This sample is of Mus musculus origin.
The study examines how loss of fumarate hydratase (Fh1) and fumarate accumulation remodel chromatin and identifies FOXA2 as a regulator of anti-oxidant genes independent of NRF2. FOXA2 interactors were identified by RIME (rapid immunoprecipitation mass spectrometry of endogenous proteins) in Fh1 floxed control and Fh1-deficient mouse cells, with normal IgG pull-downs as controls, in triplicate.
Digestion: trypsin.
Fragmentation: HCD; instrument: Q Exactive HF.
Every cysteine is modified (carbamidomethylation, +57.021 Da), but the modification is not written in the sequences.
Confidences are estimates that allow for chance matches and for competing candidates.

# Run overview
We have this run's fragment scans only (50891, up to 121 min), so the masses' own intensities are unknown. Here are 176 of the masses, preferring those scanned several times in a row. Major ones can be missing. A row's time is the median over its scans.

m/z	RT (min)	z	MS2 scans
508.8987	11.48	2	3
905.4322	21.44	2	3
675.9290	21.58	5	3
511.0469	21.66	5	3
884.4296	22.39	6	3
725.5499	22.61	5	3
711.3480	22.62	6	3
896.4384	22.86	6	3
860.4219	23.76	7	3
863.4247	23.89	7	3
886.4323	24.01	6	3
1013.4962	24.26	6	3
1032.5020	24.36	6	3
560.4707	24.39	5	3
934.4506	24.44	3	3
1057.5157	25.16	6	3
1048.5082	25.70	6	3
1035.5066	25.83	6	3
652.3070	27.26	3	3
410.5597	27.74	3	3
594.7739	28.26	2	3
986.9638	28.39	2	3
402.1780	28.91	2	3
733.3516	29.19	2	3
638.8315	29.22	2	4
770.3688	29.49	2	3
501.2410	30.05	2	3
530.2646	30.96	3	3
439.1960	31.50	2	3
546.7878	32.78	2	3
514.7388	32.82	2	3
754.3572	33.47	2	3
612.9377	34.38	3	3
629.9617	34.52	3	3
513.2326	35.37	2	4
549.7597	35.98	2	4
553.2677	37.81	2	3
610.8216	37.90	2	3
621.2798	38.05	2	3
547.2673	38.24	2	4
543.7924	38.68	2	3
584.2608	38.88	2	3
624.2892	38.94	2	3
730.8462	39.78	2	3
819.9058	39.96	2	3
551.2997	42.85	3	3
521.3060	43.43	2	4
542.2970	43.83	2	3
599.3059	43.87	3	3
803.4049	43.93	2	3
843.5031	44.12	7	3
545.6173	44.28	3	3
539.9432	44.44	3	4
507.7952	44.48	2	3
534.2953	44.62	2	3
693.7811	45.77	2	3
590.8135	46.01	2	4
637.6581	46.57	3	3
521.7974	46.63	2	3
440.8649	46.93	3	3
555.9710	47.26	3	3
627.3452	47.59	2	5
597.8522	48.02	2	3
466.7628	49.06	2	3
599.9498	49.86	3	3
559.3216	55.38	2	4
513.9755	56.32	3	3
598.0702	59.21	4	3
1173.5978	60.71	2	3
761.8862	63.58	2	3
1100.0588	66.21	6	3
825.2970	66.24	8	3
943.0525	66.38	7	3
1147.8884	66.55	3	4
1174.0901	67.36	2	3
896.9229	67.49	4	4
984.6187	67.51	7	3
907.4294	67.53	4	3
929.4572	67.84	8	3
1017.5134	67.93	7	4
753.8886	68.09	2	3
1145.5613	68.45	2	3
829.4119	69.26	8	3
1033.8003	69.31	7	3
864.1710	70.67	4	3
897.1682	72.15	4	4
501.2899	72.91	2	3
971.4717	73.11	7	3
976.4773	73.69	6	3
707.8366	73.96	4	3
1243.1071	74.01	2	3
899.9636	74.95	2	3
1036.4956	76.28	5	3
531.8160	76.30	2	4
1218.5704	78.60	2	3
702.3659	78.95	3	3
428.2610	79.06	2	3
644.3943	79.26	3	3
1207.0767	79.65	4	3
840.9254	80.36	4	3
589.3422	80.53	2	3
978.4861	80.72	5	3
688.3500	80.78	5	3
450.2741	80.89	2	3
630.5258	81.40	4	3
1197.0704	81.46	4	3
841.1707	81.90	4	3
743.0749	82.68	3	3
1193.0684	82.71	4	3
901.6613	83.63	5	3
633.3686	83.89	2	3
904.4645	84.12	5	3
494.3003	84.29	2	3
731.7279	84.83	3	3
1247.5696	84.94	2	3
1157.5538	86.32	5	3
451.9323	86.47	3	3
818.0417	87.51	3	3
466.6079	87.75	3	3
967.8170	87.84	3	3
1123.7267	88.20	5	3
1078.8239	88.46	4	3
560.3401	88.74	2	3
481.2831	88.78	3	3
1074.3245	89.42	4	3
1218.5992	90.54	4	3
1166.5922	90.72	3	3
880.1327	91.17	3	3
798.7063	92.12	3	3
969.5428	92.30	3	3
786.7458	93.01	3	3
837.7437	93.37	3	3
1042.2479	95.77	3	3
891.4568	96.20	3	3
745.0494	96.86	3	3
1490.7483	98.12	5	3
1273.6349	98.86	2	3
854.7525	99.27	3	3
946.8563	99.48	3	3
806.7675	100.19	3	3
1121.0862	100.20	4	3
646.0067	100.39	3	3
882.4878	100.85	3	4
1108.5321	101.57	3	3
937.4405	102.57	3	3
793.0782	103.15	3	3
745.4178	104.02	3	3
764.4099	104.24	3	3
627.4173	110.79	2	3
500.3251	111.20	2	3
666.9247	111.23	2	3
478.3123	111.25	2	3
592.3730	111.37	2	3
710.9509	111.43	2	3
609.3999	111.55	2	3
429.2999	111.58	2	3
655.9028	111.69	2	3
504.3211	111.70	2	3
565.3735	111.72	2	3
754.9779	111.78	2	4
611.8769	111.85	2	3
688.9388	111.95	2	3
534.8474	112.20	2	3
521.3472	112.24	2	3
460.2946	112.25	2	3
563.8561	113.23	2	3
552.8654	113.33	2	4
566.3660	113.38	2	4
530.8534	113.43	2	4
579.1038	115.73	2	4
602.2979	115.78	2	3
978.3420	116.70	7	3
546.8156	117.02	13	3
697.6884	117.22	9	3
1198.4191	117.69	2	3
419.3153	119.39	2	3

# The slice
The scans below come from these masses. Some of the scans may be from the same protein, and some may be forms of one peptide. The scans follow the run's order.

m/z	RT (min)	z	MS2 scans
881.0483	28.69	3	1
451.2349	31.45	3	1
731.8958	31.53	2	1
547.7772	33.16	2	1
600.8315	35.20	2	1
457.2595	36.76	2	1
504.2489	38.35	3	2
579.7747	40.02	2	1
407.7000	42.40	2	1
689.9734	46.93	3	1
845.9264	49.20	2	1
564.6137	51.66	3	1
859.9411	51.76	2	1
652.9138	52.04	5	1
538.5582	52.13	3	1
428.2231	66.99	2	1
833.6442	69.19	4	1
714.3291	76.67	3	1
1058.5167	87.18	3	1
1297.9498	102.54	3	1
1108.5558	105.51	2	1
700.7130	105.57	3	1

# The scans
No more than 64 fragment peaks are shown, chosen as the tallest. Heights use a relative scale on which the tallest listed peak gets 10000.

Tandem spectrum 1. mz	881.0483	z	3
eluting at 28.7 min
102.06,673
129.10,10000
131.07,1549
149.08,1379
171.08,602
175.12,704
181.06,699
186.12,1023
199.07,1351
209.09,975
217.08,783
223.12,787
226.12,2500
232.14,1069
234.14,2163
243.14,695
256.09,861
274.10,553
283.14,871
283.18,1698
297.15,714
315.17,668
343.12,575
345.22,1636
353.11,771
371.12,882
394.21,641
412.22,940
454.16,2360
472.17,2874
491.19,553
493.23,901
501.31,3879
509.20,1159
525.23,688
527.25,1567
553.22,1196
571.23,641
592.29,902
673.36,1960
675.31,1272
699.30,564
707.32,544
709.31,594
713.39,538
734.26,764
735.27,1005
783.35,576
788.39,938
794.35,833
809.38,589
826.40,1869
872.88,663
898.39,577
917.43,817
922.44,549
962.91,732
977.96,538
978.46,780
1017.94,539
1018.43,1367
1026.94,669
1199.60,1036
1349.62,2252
Matched peaks:
234.14,y2 +SK
493.23,y5 +SGD
592.29,y6 +V
707.32,y7 +D
794.35,y8 +S
922.44,y9 +K
1349.62,y13
675.31,y13^2+
783.35,y15^2+ +SE
898.39,y17^2+ +ET
962.91,y18^2+ +E
1026.94,y19^2+ +Q
217.08,b2 +ES
274.10,b3 +G
129.10,y1-18
1017.94,y19-18^2+
1018.43,y19-17^2+
199.07,b2-18
256.09,b3-18
371.12,b4-18
472.17,b5-18
571.23,b6-18
699.30,b7-18
102.06,a1
Interpretation: ESGDTVQEETSEPNSEKSDVSGDSK 99%
Protein: p21-activated protein kinase-interacting protein 1 (Pak1ip1, Q9DCE5)

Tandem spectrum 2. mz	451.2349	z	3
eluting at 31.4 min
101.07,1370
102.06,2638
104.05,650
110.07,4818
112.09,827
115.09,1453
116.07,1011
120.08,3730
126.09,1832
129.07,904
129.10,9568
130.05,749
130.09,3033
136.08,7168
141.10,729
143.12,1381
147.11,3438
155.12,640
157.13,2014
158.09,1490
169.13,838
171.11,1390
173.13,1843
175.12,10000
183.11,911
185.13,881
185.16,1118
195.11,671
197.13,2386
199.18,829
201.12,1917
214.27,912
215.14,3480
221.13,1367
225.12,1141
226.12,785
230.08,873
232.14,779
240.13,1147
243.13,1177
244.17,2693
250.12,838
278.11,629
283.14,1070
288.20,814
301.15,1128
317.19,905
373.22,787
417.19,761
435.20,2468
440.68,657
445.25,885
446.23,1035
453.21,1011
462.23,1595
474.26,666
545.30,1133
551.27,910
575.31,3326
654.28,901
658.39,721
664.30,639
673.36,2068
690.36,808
Matched peaks:
175.12,y1 +R
545.30,y4 +LQE
673.36,y5 +Q
243.13,b2 +LE
158.09,y1-17
225.12,b2-18
215.14,a2
101.07,imm Q
102.06,imm E
110.07,imm H
112.09,imm R-17
Interpretation: LEVEAHQLQER 70%; else TVFNLGTM[Oxidation]DLPK 15%
Different peptides fit this precursor.
Protein: GRIP and coiled-coil domain-containing protein 1 (Gcc1, Q9D4H2), if the peptide is right

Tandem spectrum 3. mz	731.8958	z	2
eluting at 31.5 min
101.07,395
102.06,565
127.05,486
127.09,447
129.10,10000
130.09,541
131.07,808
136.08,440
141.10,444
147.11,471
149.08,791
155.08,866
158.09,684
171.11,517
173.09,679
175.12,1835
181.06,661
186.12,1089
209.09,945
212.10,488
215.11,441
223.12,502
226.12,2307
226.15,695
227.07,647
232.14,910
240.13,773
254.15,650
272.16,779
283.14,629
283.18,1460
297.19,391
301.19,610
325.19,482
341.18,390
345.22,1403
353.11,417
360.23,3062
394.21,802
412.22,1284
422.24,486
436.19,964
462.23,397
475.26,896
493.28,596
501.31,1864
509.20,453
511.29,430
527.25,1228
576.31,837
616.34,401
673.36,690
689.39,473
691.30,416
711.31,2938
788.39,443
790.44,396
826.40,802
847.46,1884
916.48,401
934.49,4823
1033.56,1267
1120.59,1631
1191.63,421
Matched peaks:
175.12,y1 +R
360.23,y3 +GK
475.26,y4 +N[Deamidated]
576.31,y5 +T
689.39,y6 +I
790.44,y7 +T
847.46,y8 +G
934.49,y9 +S
1033.56,y10 +V
1120.59,y11 +S
1191.63,y12 +A
171.11,b2 +LG
272.16,b3 +T
158.09,y1-17
916.48,y9-18
254.15,b3-18
325.19,b4-18
412.22,b5-18
511.29,b6-18
Interpretation: LGTASVSGTITN[Deamidated]GKR 99%
Protein: p21-activated protein kinase-interacting protein 1 (Pak1ip1, Q9DCE5)

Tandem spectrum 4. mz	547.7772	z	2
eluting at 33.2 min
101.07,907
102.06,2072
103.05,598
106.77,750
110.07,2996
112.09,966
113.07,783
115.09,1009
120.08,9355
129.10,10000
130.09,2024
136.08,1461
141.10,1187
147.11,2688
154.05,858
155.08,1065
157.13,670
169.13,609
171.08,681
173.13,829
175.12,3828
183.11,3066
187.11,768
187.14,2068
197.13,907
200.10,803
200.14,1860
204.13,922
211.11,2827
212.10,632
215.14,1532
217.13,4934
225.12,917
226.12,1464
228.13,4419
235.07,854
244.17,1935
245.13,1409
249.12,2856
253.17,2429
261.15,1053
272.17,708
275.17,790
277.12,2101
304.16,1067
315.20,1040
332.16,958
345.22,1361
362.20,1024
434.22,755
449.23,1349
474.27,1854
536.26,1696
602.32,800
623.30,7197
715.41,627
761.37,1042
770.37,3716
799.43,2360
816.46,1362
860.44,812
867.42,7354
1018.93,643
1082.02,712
Matched peaks:
147.11,y1 +K
261.15,y2 +N
362.20,y3 +T
449.23,y4 +S
536.26,y5 +S
623.30,y6 +S
770.37,y7 +F
867.42,y8 +P
434.22,y8^2+
228.13,b2 +IN
129.10,y1-18
130.09,y1-17
211.11,b2-17
200.14,a2
332.16,internal PFS
120.08,imm F
Interpretation: INPFSSSTNK 99%
Protein: Protein SDA1 homolog (Sdad1, Q80UZ2)
Likely also present: FETLQAQAGK, 2+, precursor 546.79. Ions: y2 204.13, y3 275.17, b2 277.12, y5 474.27, y6 602.32, y7 715.41, y8 816.46

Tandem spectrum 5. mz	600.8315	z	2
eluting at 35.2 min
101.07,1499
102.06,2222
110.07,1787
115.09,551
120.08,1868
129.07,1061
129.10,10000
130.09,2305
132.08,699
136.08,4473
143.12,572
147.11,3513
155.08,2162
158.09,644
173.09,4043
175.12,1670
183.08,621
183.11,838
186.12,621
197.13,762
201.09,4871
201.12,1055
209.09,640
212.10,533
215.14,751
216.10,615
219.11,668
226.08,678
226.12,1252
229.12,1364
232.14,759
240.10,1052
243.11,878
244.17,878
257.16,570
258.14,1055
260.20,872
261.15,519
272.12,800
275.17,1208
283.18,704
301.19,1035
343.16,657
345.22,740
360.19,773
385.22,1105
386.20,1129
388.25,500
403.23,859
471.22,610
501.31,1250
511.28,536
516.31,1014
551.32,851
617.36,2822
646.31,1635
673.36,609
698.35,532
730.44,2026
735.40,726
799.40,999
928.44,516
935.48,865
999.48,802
Matched peaks:
147.11,y1 +K
275.17,y2 +Q
403.23,y3 +Q
516.31,y4 +I
617.36,y5 +T
730.44,y6 +L
229.12,b2 +LD
343.16,b3 +N
471.22,b4 +Q
129.10,y1-18
130.09,y1-17
257.16,y2-18
258.14,y2-17
385.22,y3-18
386.20,y3-17
201.12,a2
101.07,imm Q
Interpretation: LDNQLTIQQK 99%
Protein: Progesterone immunomodulatory binding factor 1 (Pibf1, E9Q6K3)

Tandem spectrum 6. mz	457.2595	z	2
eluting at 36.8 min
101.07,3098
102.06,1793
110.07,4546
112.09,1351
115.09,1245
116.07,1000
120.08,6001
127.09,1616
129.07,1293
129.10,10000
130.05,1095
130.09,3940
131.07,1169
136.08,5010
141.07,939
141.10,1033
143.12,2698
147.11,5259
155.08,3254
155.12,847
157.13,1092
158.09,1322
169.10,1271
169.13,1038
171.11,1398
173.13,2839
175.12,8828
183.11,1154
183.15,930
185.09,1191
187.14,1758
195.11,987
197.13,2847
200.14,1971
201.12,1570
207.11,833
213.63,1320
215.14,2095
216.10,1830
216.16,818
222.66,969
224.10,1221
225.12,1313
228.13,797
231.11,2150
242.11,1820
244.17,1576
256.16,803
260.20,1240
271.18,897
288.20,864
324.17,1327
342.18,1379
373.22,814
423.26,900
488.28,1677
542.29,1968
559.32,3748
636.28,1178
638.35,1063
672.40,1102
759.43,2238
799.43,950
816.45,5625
Matched peaks:
175.12,y1 +R
488.28,y4 +ALE
559.32,y5 +A
672.40,y6 +L
759.43,y7 +S
816.45,y8 +G
155.08,b2 +PG
242.11,b3 +S
158.09,y1-17
542.29,y5-17
799.43,y8-17
224.10,b3-18
127.09,a2
256.16,internal LAA
102.06,imm E
112.09,imm R-17
Interpretation: PGSLAALER 98%
Protein: Smoothelin (Smtn, Q921U8)

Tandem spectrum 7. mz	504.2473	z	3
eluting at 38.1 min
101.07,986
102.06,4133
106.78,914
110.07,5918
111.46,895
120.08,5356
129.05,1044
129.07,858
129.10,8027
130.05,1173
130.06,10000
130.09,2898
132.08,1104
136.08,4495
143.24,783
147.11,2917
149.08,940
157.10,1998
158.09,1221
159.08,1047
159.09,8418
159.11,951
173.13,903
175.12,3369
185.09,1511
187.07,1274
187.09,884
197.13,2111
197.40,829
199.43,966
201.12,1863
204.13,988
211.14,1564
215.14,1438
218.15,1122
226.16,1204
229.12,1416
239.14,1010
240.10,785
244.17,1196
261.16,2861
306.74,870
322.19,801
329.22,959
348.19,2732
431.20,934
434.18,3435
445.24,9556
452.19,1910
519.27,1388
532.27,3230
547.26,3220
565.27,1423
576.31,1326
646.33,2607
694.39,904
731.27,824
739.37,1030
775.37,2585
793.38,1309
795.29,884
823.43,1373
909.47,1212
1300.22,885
Matched peaks:
147.11,y1 +K
204.13,y2 +G
261.16,y3 +G
348.19,y4 +S
445.24,y5 +P
532.27,y6 +S
452.19,b4
565.27,b5 +I
793.38,b7 +VE
129.10,y1-18
130.09,y1-17
434.18,b4-18
547.26,b5-18
646.33,b6-18
775.37,b7-18
102.06,a1
157.10,internal SP-28
185.09,internal SP
201.12,internal VE-28
229.12,internal VE
322.19,internal AHI
110.07,imm H
159.09,imm W
Interpretation: ENAHIVEWSPSGGK 99%
Protein: p21-activated protein kinase-interacting protein 1 (Pak1ip1, Q9DCE5)

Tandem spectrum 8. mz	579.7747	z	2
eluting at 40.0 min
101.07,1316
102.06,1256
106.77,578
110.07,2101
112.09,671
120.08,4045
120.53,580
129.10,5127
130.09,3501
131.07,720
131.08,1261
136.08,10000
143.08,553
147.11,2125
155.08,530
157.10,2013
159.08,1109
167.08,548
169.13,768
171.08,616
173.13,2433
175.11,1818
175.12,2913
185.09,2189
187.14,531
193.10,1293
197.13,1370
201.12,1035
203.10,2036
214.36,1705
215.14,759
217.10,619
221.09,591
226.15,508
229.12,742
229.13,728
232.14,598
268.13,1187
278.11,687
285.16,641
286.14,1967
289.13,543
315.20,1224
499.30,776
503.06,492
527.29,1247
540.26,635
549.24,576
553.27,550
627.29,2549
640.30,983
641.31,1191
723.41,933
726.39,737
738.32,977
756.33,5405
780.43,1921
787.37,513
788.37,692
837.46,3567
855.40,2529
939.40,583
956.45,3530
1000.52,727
Matched peaks:
175.12,y1 +R
540.26,y4 +SFM
627.29,y5 +S
756.33,y6 +E
855.40,y7 +V
956.45,y8 +T
203.10,b2 +TT
289.13,y2-17
738.32,y6-18
185.09,b2-18
286.14,b3-18
175.11,a2
102.06,imm E
112.09,imm R-17
120.08,imm F
Interpretation: TTTVESSFMR 99%
Protein: Smoothelin (Smtn, Q921U8)

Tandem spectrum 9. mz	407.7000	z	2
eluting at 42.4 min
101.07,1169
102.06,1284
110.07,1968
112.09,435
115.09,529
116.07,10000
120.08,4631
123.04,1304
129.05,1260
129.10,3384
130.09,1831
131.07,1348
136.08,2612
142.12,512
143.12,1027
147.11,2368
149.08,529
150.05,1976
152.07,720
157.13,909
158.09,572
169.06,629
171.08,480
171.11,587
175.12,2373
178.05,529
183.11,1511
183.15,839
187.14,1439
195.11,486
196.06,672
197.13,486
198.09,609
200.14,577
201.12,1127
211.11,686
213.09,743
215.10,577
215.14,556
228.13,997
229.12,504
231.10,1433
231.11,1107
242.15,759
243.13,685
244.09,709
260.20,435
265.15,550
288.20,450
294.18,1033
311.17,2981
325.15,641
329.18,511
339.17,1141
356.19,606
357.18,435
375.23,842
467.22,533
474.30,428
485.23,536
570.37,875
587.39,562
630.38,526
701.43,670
Matched peaks:
116.07,y1 +P
231.10,y2 +D
244.09,b3 +EGG
357.18,b4 +L
485.23,b5 +Q
213.09,y2-18
169.06,b2-18
339.17,b4-18
467.22,b5-18
102.06,a1
329.18,a4
228.13,internal GGL
356.19,internal GGLQ
101.07,imm Q
Interpretation: EGGLQVDP 98%
Protein: WD repeat-containing protein 46 (Wdr46, Q9Z0H1)

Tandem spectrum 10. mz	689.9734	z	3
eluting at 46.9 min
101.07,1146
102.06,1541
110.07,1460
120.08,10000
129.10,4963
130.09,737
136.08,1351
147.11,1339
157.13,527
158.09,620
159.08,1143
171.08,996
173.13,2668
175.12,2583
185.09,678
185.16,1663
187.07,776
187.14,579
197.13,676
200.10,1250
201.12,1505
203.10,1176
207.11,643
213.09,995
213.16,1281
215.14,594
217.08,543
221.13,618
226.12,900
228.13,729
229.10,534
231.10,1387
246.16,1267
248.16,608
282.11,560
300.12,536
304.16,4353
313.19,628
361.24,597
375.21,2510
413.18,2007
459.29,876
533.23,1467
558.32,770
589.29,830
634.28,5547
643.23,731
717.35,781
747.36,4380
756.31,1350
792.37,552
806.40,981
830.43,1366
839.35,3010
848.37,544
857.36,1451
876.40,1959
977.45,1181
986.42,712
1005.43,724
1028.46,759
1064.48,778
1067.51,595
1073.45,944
Matched peaks:
175.12,y1 +R
304.16,y2 +E
533.23,y4 +ND
634.28,y5 +T
747.36,y6 +L
876.40,y7 +E
977.45,y8 +T
1064.48,y9 +S
217.08,b2 +SE
643.23,b6
756.31,b7 +L
857.36,b8 +T
158.09,y1-17
839.35,b8-18
986.42,b9-18
1073.45,b10-18
187.14,internal LT-28
197.13,internal LT-18
203.10,internal TE-28
213.09,internal TE-18
215.14,internal LT
231.10,internal TE
102.06,imm E
110.07,imm H
120.08,imm F
Interpretation: SESHSDLTFSTELTNDER 99%
Protein: NF-kappa-B-repressing factor (Nkrf, Q8BY02)

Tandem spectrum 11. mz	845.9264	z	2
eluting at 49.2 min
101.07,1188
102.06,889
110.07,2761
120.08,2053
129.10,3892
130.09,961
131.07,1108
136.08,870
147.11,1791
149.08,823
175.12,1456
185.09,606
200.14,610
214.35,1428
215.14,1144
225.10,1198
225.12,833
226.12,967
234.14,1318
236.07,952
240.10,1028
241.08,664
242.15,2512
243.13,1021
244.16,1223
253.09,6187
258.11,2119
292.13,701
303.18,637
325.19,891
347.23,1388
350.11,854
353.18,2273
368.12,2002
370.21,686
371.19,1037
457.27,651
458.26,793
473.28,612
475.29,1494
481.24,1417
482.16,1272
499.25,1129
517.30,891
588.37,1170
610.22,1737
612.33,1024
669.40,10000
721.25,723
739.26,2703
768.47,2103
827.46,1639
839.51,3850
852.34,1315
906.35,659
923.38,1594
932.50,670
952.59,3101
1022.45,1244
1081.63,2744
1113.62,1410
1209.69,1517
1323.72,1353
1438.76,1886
Matched peaks:
175.12,y1 +R
473.28,y4 +ANL
669.40,y6 +PV
768.47,y7 +V
839.51,y8 +A
952.59,y9 +I
1081.63,y10 +E
1209.69,y11 +Q
1323.72,y12 +N
1438.76,y13 +D
253.09,b2 +DH
368.12,b3 +D
482.16,b4 +N
610.22,b5 +Q
739.26,b6 +E
852.34,b7 +I
923.38,b8 +A
1022.45,b9 +V
350.11,b3-18
721.25,b6-18
906.35,b8-17
225.10,a2
215.14,internal EI-28
225.12,internal EI-18
240.10,internal QE-18
243.13,internal EI
258.11,internal QE
353.18,internal QEI-18
371.19,internal QEI
101.07,imm Q
102.06,imm E
110.07,imm H
Interpretation: DHDNQEIAVPVANLR 99%
Protein: Nucleoplasmin-3 (Npm3, Q9CPP0)

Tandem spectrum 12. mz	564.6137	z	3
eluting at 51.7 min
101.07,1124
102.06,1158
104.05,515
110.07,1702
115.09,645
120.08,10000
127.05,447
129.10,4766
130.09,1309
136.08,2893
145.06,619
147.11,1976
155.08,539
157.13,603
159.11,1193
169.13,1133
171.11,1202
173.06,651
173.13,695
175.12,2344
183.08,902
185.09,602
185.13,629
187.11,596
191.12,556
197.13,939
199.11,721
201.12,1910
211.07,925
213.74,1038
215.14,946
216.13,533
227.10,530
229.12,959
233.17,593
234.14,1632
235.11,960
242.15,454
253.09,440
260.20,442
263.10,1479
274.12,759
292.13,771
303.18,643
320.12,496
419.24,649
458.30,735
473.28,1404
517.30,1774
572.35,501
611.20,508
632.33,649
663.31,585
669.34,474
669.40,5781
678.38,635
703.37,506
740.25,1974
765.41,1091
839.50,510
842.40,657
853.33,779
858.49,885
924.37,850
Relative to scan 11, this peptide measures about 0.98 Da heavier. The peaks in common include that scan's b2, y1, y4, y6 and y8. Shifted by that mass: that scan's b5 to 611.20, b6 to 740.25, b7 to 853.33, b8 to 924.37.
Matched peaks:
175.12,y1 +R
473.28,y4 +ANL
572.35,y5 +V
669.40,y6 +P
839.50,y8 +AV
253.09,b2 +DH
127.05,b2^2+
611.20,b5 +DN[Deamidated]Q
740.25,b6 +E
853.33,b7 +I
924.37,b8 +A
101.07,imm Q
102.06,imm E
110.07,imm H
Interpretation: DHDN[Deamidated]QEIAVPVANLR 80%; else DHDNQ[Deamidated]EIAVPVANLR 15%
The fragments leave the site open.
Protein: Nucleoplasmin-3 (Npm3, Q9CPP0)

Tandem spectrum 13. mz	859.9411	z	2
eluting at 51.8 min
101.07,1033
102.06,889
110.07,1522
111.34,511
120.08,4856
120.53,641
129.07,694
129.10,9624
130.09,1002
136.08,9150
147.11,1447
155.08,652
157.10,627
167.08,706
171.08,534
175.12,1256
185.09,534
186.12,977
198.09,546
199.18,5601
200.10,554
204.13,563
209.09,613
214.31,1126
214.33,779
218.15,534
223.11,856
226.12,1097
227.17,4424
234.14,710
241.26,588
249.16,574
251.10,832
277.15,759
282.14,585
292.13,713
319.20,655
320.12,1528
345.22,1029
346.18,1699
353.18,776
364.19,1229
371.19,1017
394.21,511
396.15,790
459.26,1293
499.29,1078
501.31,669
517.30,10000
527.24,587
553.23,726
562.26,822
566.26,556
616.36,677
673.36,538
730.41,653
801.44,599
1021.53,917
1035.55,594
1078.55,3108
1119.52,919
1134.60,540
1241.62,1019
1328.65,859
Matched peaks:
147.11,y1 +K
218.15,y2 +A
319.20,y3 +T
517.30,y5 +PT
616.36,y6 +V
730.41,y7 +N
801.44,y8 +A
1021.53,y10 +YG
1078.55,y11 +G
1241.62,y12 +Y
1328.65,y13 +S
227.17,b2 +IL
129.10,y1-18
130.09,y1-17
499.29,y5-18
459.26,b4-18
199.18,a2
101.07,internal GA-28
129.07,internal GA
223.11,internal YS-28
249.16,internal LY-28
251.10,internal YS
277.15,internal LY
292.13,internal YGA
346.18,internal LYS-18
364.19,internal LYS
371.19,internal PTTA
136.08,imm Y
Interpretation: ILYSYGYGANVPTTAK selected as M+1 99%
Protein: Progesterone immunomodulatory binding factor 1 (Pibf1, E9Q6K3)

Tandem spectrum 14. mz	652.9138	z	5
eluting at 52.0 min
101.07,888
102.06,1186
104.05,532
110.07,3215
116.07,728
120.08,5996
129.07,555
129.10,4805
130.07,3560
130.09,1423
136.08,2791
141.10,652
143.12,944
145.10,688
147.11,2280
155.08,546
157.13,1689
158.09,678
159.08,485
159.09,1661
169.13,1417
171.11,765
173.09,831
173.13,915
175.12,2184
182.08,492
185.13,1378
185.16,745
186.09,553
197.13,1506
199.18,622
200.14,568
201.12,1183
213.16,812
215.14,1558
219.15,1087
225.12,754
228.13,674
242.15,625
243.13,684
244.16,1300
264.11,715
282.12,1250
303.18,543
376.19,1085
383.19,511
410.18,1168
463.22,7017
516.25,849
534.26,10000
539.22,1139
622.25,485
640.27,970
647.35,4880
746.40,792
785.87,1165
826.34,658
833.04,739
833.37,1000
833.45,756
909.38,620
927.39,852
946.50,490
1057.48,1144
Matched peaks:
175.12,y1 +R
376.19,y3 +NS
463.22,y4 +S
534.26,y5 +A
647.35,y6 +L
833.45,y8 +SV
282.12,b3 +SGH
410.18,b4 +Q
539.22,b5 +E
640.27,b6 +T
826.34,b7 +W
927.39,b8 +T
158.09,y1-17
516.25,y5-18
264.11,b3-18
622.25,b6-18
909.38,b8-18
143.12,internal VA-28
145.10,internal TA-28
155.08,internal TA-18
157.13,internal LA-28
159.08,internal AS
169.13,internal PV-28
171.11,internal VA
173.09,internal TA
173.13,internal SL-28
185.13,internal LA
185.16,internal VL-28
197.13,internal PV
201.12,internal SL
213.16,internal VL
383.19,internal PVAD
101.07,imm Q
102.06,imm E
110.07,imm H
120.08,imm F
159.09,imm W
Interpretation: SGHQETWTPVADFTHHSHTASLSVLASNSR 90%
Protein: p21-activated protein kinase-interacting protein 1 (Pak1ip1, Q9DCE5)

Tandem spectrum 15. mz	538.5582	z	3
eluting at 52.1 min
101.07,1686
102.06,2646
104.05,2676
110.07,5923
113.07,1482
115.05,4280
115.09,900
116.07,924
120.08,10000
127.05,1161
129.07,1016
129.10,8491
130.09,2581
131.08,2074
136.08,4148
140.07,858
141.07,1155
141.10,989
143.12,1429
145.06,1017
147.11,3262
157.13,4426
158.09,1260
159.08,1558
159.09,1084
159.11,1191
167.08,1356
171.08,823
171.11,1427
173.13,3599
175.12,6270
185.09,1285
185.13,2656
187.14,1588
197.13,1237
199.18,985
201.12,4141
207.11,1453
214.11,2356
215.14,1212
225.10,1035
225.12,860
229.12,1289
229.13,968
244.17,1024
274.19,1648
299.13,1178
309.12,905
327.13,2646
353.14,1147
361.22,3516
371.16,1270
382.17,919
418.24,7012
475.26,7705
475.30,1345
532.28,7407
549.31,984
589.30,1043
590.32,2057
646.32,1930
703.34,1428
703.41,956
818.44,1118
Matched peaks: none made
Interpretation: no confident match

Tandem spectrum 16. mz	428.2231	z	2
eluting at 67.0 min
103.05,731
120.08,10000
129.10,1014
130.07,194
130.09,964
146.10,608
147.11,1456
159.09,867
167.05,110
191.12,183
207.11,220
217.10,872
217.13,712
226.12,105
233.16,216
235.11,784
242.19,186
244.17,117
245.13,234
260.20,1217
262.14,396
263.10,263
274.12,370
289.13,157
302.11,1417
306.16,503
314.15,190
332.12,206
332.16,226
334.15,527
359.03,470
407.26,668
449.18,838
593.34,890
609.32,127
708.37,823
Matched peaks:
147.11,y1 +K
260.20,y2 +L
407.26,y3 +F
306.16,y5^2+ +M[Oxidation]G
245.13,b2 +ML
449.18,b4 +M[Oxidation]G
129.10,y1-18
130.09,y1-17
242.19,y2-18
217.13,a2
120.08,imm F
Interpretation: MLM[Oxidation]GFLK 60%

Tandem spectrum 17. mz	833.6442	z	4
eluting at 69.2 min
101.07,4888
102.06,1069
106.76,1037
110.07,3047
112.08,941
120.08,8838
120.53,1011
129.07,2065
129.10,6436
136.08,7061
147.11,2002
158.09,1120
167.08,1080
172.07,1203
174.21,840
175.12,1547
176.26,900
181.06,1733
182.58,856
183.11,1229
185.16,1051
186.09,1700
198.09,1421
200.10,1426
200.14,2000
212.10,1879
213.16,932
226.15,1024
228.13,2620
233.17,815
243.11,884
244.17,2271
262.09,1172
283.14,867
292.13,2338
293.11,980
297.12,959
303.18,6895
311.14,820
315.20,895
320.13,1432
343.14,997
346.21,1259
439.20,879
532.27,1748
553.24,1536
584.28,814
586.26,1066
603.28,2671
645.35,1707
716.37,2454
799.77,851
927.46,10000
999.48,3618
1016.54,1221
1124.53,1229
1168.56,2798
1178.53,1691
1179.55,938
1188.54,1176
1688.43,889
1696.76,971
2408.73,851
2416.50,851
Matched peaks: none made
Interpretation: not identified

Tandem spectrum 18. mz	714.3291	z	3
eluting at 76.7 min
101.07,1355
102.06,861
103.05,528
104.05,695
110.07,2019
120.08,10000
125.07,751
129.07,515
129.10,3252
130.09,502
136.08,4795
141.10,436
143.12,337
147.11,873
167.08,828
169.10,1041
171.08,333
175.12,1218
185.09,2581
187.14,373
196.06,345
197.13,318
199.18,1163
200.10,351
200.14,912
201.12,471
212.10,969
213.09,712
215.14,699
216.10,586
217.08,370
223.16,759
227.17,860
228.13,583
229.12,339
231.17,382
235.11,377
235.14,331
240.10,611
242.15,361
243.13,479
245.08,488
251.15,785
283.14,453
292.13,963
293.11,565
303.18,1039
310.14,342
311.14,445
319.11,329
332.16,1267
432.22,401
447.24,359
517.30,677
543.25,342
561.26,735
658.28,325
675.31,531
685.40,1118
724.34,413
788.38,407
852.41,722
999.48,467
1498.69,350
Matched peaks:
147.11,y1 +K
447.24,y3 +HY
724.34,y5 +YN
852.41,y6 +Q
1498.69,y11
213.09,b2 +DP
310.14,b3 +P
129.10,y1-18
130.09,y1-17
292.13,b3-18
185.09,a2
141.10,internal PA-28
169.10,internal PA
201.12,internal VE-28
229.12,internal VE
235.11,internal AY
242.15,internal LQ
332.16,internal PAY
101.07,imm Q
102.06,imm E
110.07,imm H
120.08,imm F
136.08,imm Y
Interpretation: DPPAYVEEFLQQYNHYK 90%
Protein: Protein SDA1 homolog (Sdad1, Q80UZ2)

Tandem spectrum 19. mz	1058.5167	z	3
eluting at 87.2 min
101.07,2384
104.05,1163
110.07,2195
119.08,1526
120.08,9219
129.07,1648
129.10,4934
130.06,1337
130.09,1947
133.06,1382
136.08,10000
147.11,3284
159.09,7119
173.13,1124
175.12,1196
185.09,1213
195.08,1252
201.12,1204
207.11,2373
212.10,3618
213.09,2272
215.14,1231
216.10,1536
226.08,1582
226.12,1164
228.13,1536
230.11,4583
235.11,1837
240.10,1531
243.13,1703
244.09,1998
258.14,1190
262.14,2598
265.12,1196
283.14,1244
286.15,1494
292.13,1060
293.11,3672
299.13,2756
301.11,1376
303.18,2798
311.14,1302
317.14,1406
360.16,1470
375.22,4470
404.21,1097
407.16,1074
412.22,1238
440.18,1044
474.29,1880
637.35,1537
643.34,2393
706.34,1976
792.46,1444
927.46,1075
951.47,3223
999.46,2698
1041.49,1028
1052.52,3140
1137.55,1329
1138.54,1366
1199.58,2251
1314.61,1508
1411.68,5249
Matched peaks:
147.11,y1 +K
262.14,y2 +D
375.22,y3 +L
474.29,y4 +V
637.35,y5 +Y
951.47,y8 +GEQ
1052.52,y9 +T
1199.58,y10 +F
1314.61,y11 +D
1411.68,y12 +P
706.34,y12^2+
230.11,b2 +TQ
317.14,b3 +S
643.34,b6 +INV
129.10,y1-18
130.09,y1-17
212.10,b2-18
213.09,b2-17
299.13,b3-18
412.22,b4-18
173.13,internal SI-28
201.12,internal SI
207.11,internal AY-28
216.10,internal QS
226.08,internal EN-18
228.13,internal IN
235.11,internal AY
244.09,internal EN
258.14,internal LSG
265.12,internal YE-28
286.15,internal VW
292.13,internal QY
293.11,internal YE
360.16,internal PDF
407.16,internal YEN
101.07,imm Q
120.08,imm F
136.08,imm Y
159.09,imm W
Interpretation: TQSINVLSGVWVAYENPDFTGEQYVLDK selected as M+1 65%; else TQSINVLSGVWVAYEN[Deamidated]PDFTGEQYVLDK 20%
Either deamidation, or the instrument picked a heavier isotope.
Protein: Crystallin beta-gamma domain containing 1 (Crybg1, A0A0G2JG52)

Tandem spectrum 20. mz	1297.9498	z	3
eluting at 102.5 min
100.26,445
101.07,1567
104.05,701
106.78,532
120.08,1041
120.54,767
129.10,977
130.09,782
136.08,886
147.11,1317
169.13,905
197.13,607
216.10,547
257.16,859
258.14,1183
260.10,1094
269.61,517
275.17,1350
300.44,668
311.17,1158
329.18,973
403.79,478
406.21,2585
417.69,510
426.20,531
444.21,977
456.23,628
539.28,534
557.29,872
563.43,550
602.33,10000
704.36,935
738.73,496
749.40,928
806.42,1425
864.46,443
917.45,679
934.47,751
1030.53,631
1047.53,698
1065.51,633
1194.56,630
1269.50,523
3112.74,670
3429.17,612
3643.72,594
Matched peaks:
147.11,y1 +K
275.17,y2 +Q
406.21,y3 +M
602.33,y5 +PV
749.40,y6 +F
806.42,y7 +G
934.47,y8 +Q
1065.51,y9 +M
1194.56,y10 +E
329.18,b3 +ISQ
557.29,b5 +ID
1047.53,b9
129.10,y1-18
130.09,y1-17
257.16,y2-18
258.14,y2-17
917.45,y8-17
311.17,b3-18
539.28,b5-18
169.13,internal PV-28
197.13,internal PV
216.10,internal SQ
260.10,internal MQ
444.21,internal SQID
456.23,internal PVMQ
101.07,imm Q
104.05,imm M
120.08,imm F
136.08,imm Y
Interpretation: ISQIDLFTEPEGLGLLNSYFDDTEEMQGFPVMQK 90%
Protein: Crystallin beta-gamma domain containing 1 (Crybg1, A0A0G2JG52)

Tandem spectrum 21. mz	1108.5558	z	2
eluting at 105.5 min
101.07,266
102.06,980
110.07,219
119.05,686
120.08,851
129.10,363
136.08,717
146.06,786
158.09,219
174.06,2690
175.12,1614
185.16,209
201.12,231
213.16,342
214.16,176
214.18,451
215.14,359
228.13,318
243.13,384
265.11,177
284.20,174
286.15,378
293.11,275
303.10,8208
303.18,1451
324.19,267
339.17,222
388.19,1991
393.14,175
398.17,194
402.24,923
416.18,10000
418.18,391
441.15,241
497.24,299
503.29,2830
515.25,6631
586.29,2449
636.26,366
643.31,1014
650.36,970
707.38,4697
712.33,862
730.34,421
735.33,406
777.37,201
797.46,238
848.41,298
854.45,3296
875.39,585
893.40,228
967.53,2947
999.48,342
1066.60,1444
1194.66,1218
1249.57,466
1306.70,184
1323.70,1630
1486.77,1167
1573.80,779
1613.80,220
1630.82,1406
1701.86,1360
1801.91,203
Matched peaks:
175.12,y1 +R
303.18,y2 +Q
402.24,y3 +V
503.29,y4 +T
650.36,y5 +F
707.38,y6 +G
854.45,y7 +F
967.53,y8 +L
1066.60,y9 +V
1194.66,y10 +Q
1323.70,y11 +E
1486.77,y12 +Y
1573.80,y13 +S
1630.82,y14 +G
1701.86,y15 +A
174.06,b1 +[Acetyl]-M
303.10,b2 +E
416.18,b3 +L
515.25,b4 +V
586.29,b5 +A
643.31,b6 +G
730.34,b7 +S
893.40,b8 +Y
1249.57,b11 +EQV
158.09,y1-17
286.15,y2-17
1613.80,y14-17
398.17,b3-18
497.24,b4-18
712.33,b7-18
875.39,b8-18
146.06,a1
388.19,a3
185.16,internal LV-28
201.12,internal TV
213.16,internal LV
215.14,internal EL-28
228.13,internal QV
243.13,internal EL
284.20,internal LVA
293.11,internal YE
101.07,imm Q
102.06,imm E
120.08,imm F
136.08,imm Y
Interpretation: [Acetyl]-MELVAGSYEQVLFGFTVQR 99%
Protein: p21-activated protein kinase-interacting protein 1 (Pak1ip1, Q9DCE5)

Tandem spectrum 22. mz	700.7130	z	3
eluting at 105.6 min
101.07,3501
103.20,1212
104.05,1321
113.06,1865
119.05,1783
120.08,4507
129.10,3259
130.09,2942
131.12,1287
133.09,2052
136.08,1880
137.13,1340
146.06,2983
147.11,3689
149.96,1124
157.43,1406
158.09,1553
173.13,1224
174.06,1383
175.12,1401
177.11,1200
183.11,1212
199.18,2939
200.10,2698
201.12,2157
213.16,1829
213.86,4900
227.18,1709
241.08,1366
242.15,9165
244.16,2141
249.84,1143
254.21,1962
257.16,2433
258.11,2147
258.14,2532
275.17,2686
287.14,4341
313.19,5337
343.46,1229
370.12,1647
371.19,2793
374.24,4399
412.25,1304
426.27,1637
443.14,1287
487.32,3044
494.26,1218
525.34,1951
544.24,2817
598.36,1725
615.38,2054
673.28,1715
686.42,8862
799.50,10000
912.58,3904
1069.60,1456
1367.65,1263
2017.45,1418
Matched peaks:
147.11,y1 +K
275.17,y2 +Q
374.24,y3 +V
487.32,y4 +I
244.16,y4^2+
615.38,y5 +Q
686.42,y6 +A
799.50,y7 +I
912.58,y8 +I
174.06,b1 +[Acetyl]-M
287.14,b2 +L
544.24,b4 +QE
673.28,b5 +E
129.10,y1-18
130.09,y1-17
257.16,y2-18
258.14,y2-17
598.36,y5-17
146.06,a1
173.13,internal LS-28
183.11,internal LS-18
199.18,internal LI-28
200.10,internal AQ
201.12,internal LS
213.16,internal IV
227.18,internal LI
242.15,internal LQ
258.11,internal QE
313.19,internal IAQ
371.19,internal LQE
412.25,internal AQIV
426.27,internal IIAQ
101.07,imm Q
104.05,imm M
Interpretation: [Acetyl]-MLQEESDLSLIIAQIVQK 99%
Protein: TBC1 domain family, member 19 (Tbc1d19, Q8VDV7)

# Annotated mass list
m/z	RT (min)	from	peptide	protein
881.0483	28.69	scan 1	ESGDTVQEETSEPNSEKSDVSGDSK	Pak1ip1
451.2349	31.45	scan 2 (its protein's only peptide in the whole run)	LEVEAHQLQER (uncertain)	Gcc1, if the peptide is right (rests on one peptide)
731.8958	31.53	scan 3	LGTASVSGTITN[Deamidated]GKR	Pak1ip1
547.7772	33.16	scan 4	INPFSSSTNK	Sdad1
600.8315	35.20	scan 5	LDNQLTIQQK	Pibf1
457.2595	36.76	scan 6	PGSLAALER	Smtn
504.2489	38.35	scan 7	ENAHIVEWSPSGGK	Pak1ip1
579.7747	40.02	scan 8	TTTVESSFMR	Smtn
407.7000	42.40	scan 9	EGGLQVDP	Wdr46
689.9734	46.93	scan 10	SESHSDLTFSTELTNDER	Nkrf
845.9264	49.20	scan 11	DHDNQEIAVPVANLR	Npm3
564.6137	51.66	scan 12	DHDN[Deamidated]QEIAVPVANLR (site uncertain)	Npm3
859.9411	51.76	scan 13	ILYSYGYGANVPTTAK selected as M+1	Pibf1
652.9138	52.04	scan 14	SGHQETWTPVADFTHHSHTASLSVLASNSR	Pak1ip1
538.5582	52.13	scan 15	not assigned	-
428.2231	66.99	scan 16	MLM[Oxidation]GFLK (uncertain)	-
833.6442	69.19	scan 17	not assigned	-
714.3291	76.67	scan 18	DPPAYVEEFLQQYNHYK	Sdad1
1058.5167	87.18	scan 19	TQSINVLSGVWVAYENPDFTGEQYVLDK selected as M+1 (uncertain)	Crybg1
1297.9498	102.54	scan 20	ISQIDLFTEPEGLGLLNSYFDDTEEMQGFPVMQK	Crybg1
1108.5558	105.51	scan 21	[Acetyl]-MELVAGSYEQVLFGFTVQR	Pak1ip1
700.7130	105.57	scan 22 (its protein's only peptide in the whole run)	[Acetyl]-MLQEESDLSLIIAQIVQK	Tbc1d19 (rests on one peptide)

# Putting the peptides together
- Scans 1, 3, 7, 14 and 21: 5 peptides of p21-activated protein kinase-interacting protein 1 (Pak1ip1, Q9DCE5). These scans cover residues 1-19, 24-53, 165-178, 192-206 and 330-354 of its 382 residues.
- Scans 4 and 18: 2 peptides of Protein SDA1 homolog (Sdad1, Q80UZ2). These scans cover residues 23-39 and 634-643 of its 687 residues.
- Scans 5 and 13: 2 peptides of Progesterone immunomodulatory binding factor 1 (Pibf1, E9Q6K3). These scans cover residues 106-115 and 556-571 of its 756 residues.
- Scans 6 and 8: 2 peptides of Smoothelin (Smtn, Q921U8). These scans cover residues 682-691 and 738-746 of its 923 residues.
- Scans 19 and 20: 2 peptides of Crystallin beta-gamma domain containing 1 (Crybg1, A0A0G2JG52). These scans cover residues 1466-1499 and 1698-1725 of its 2065 residues.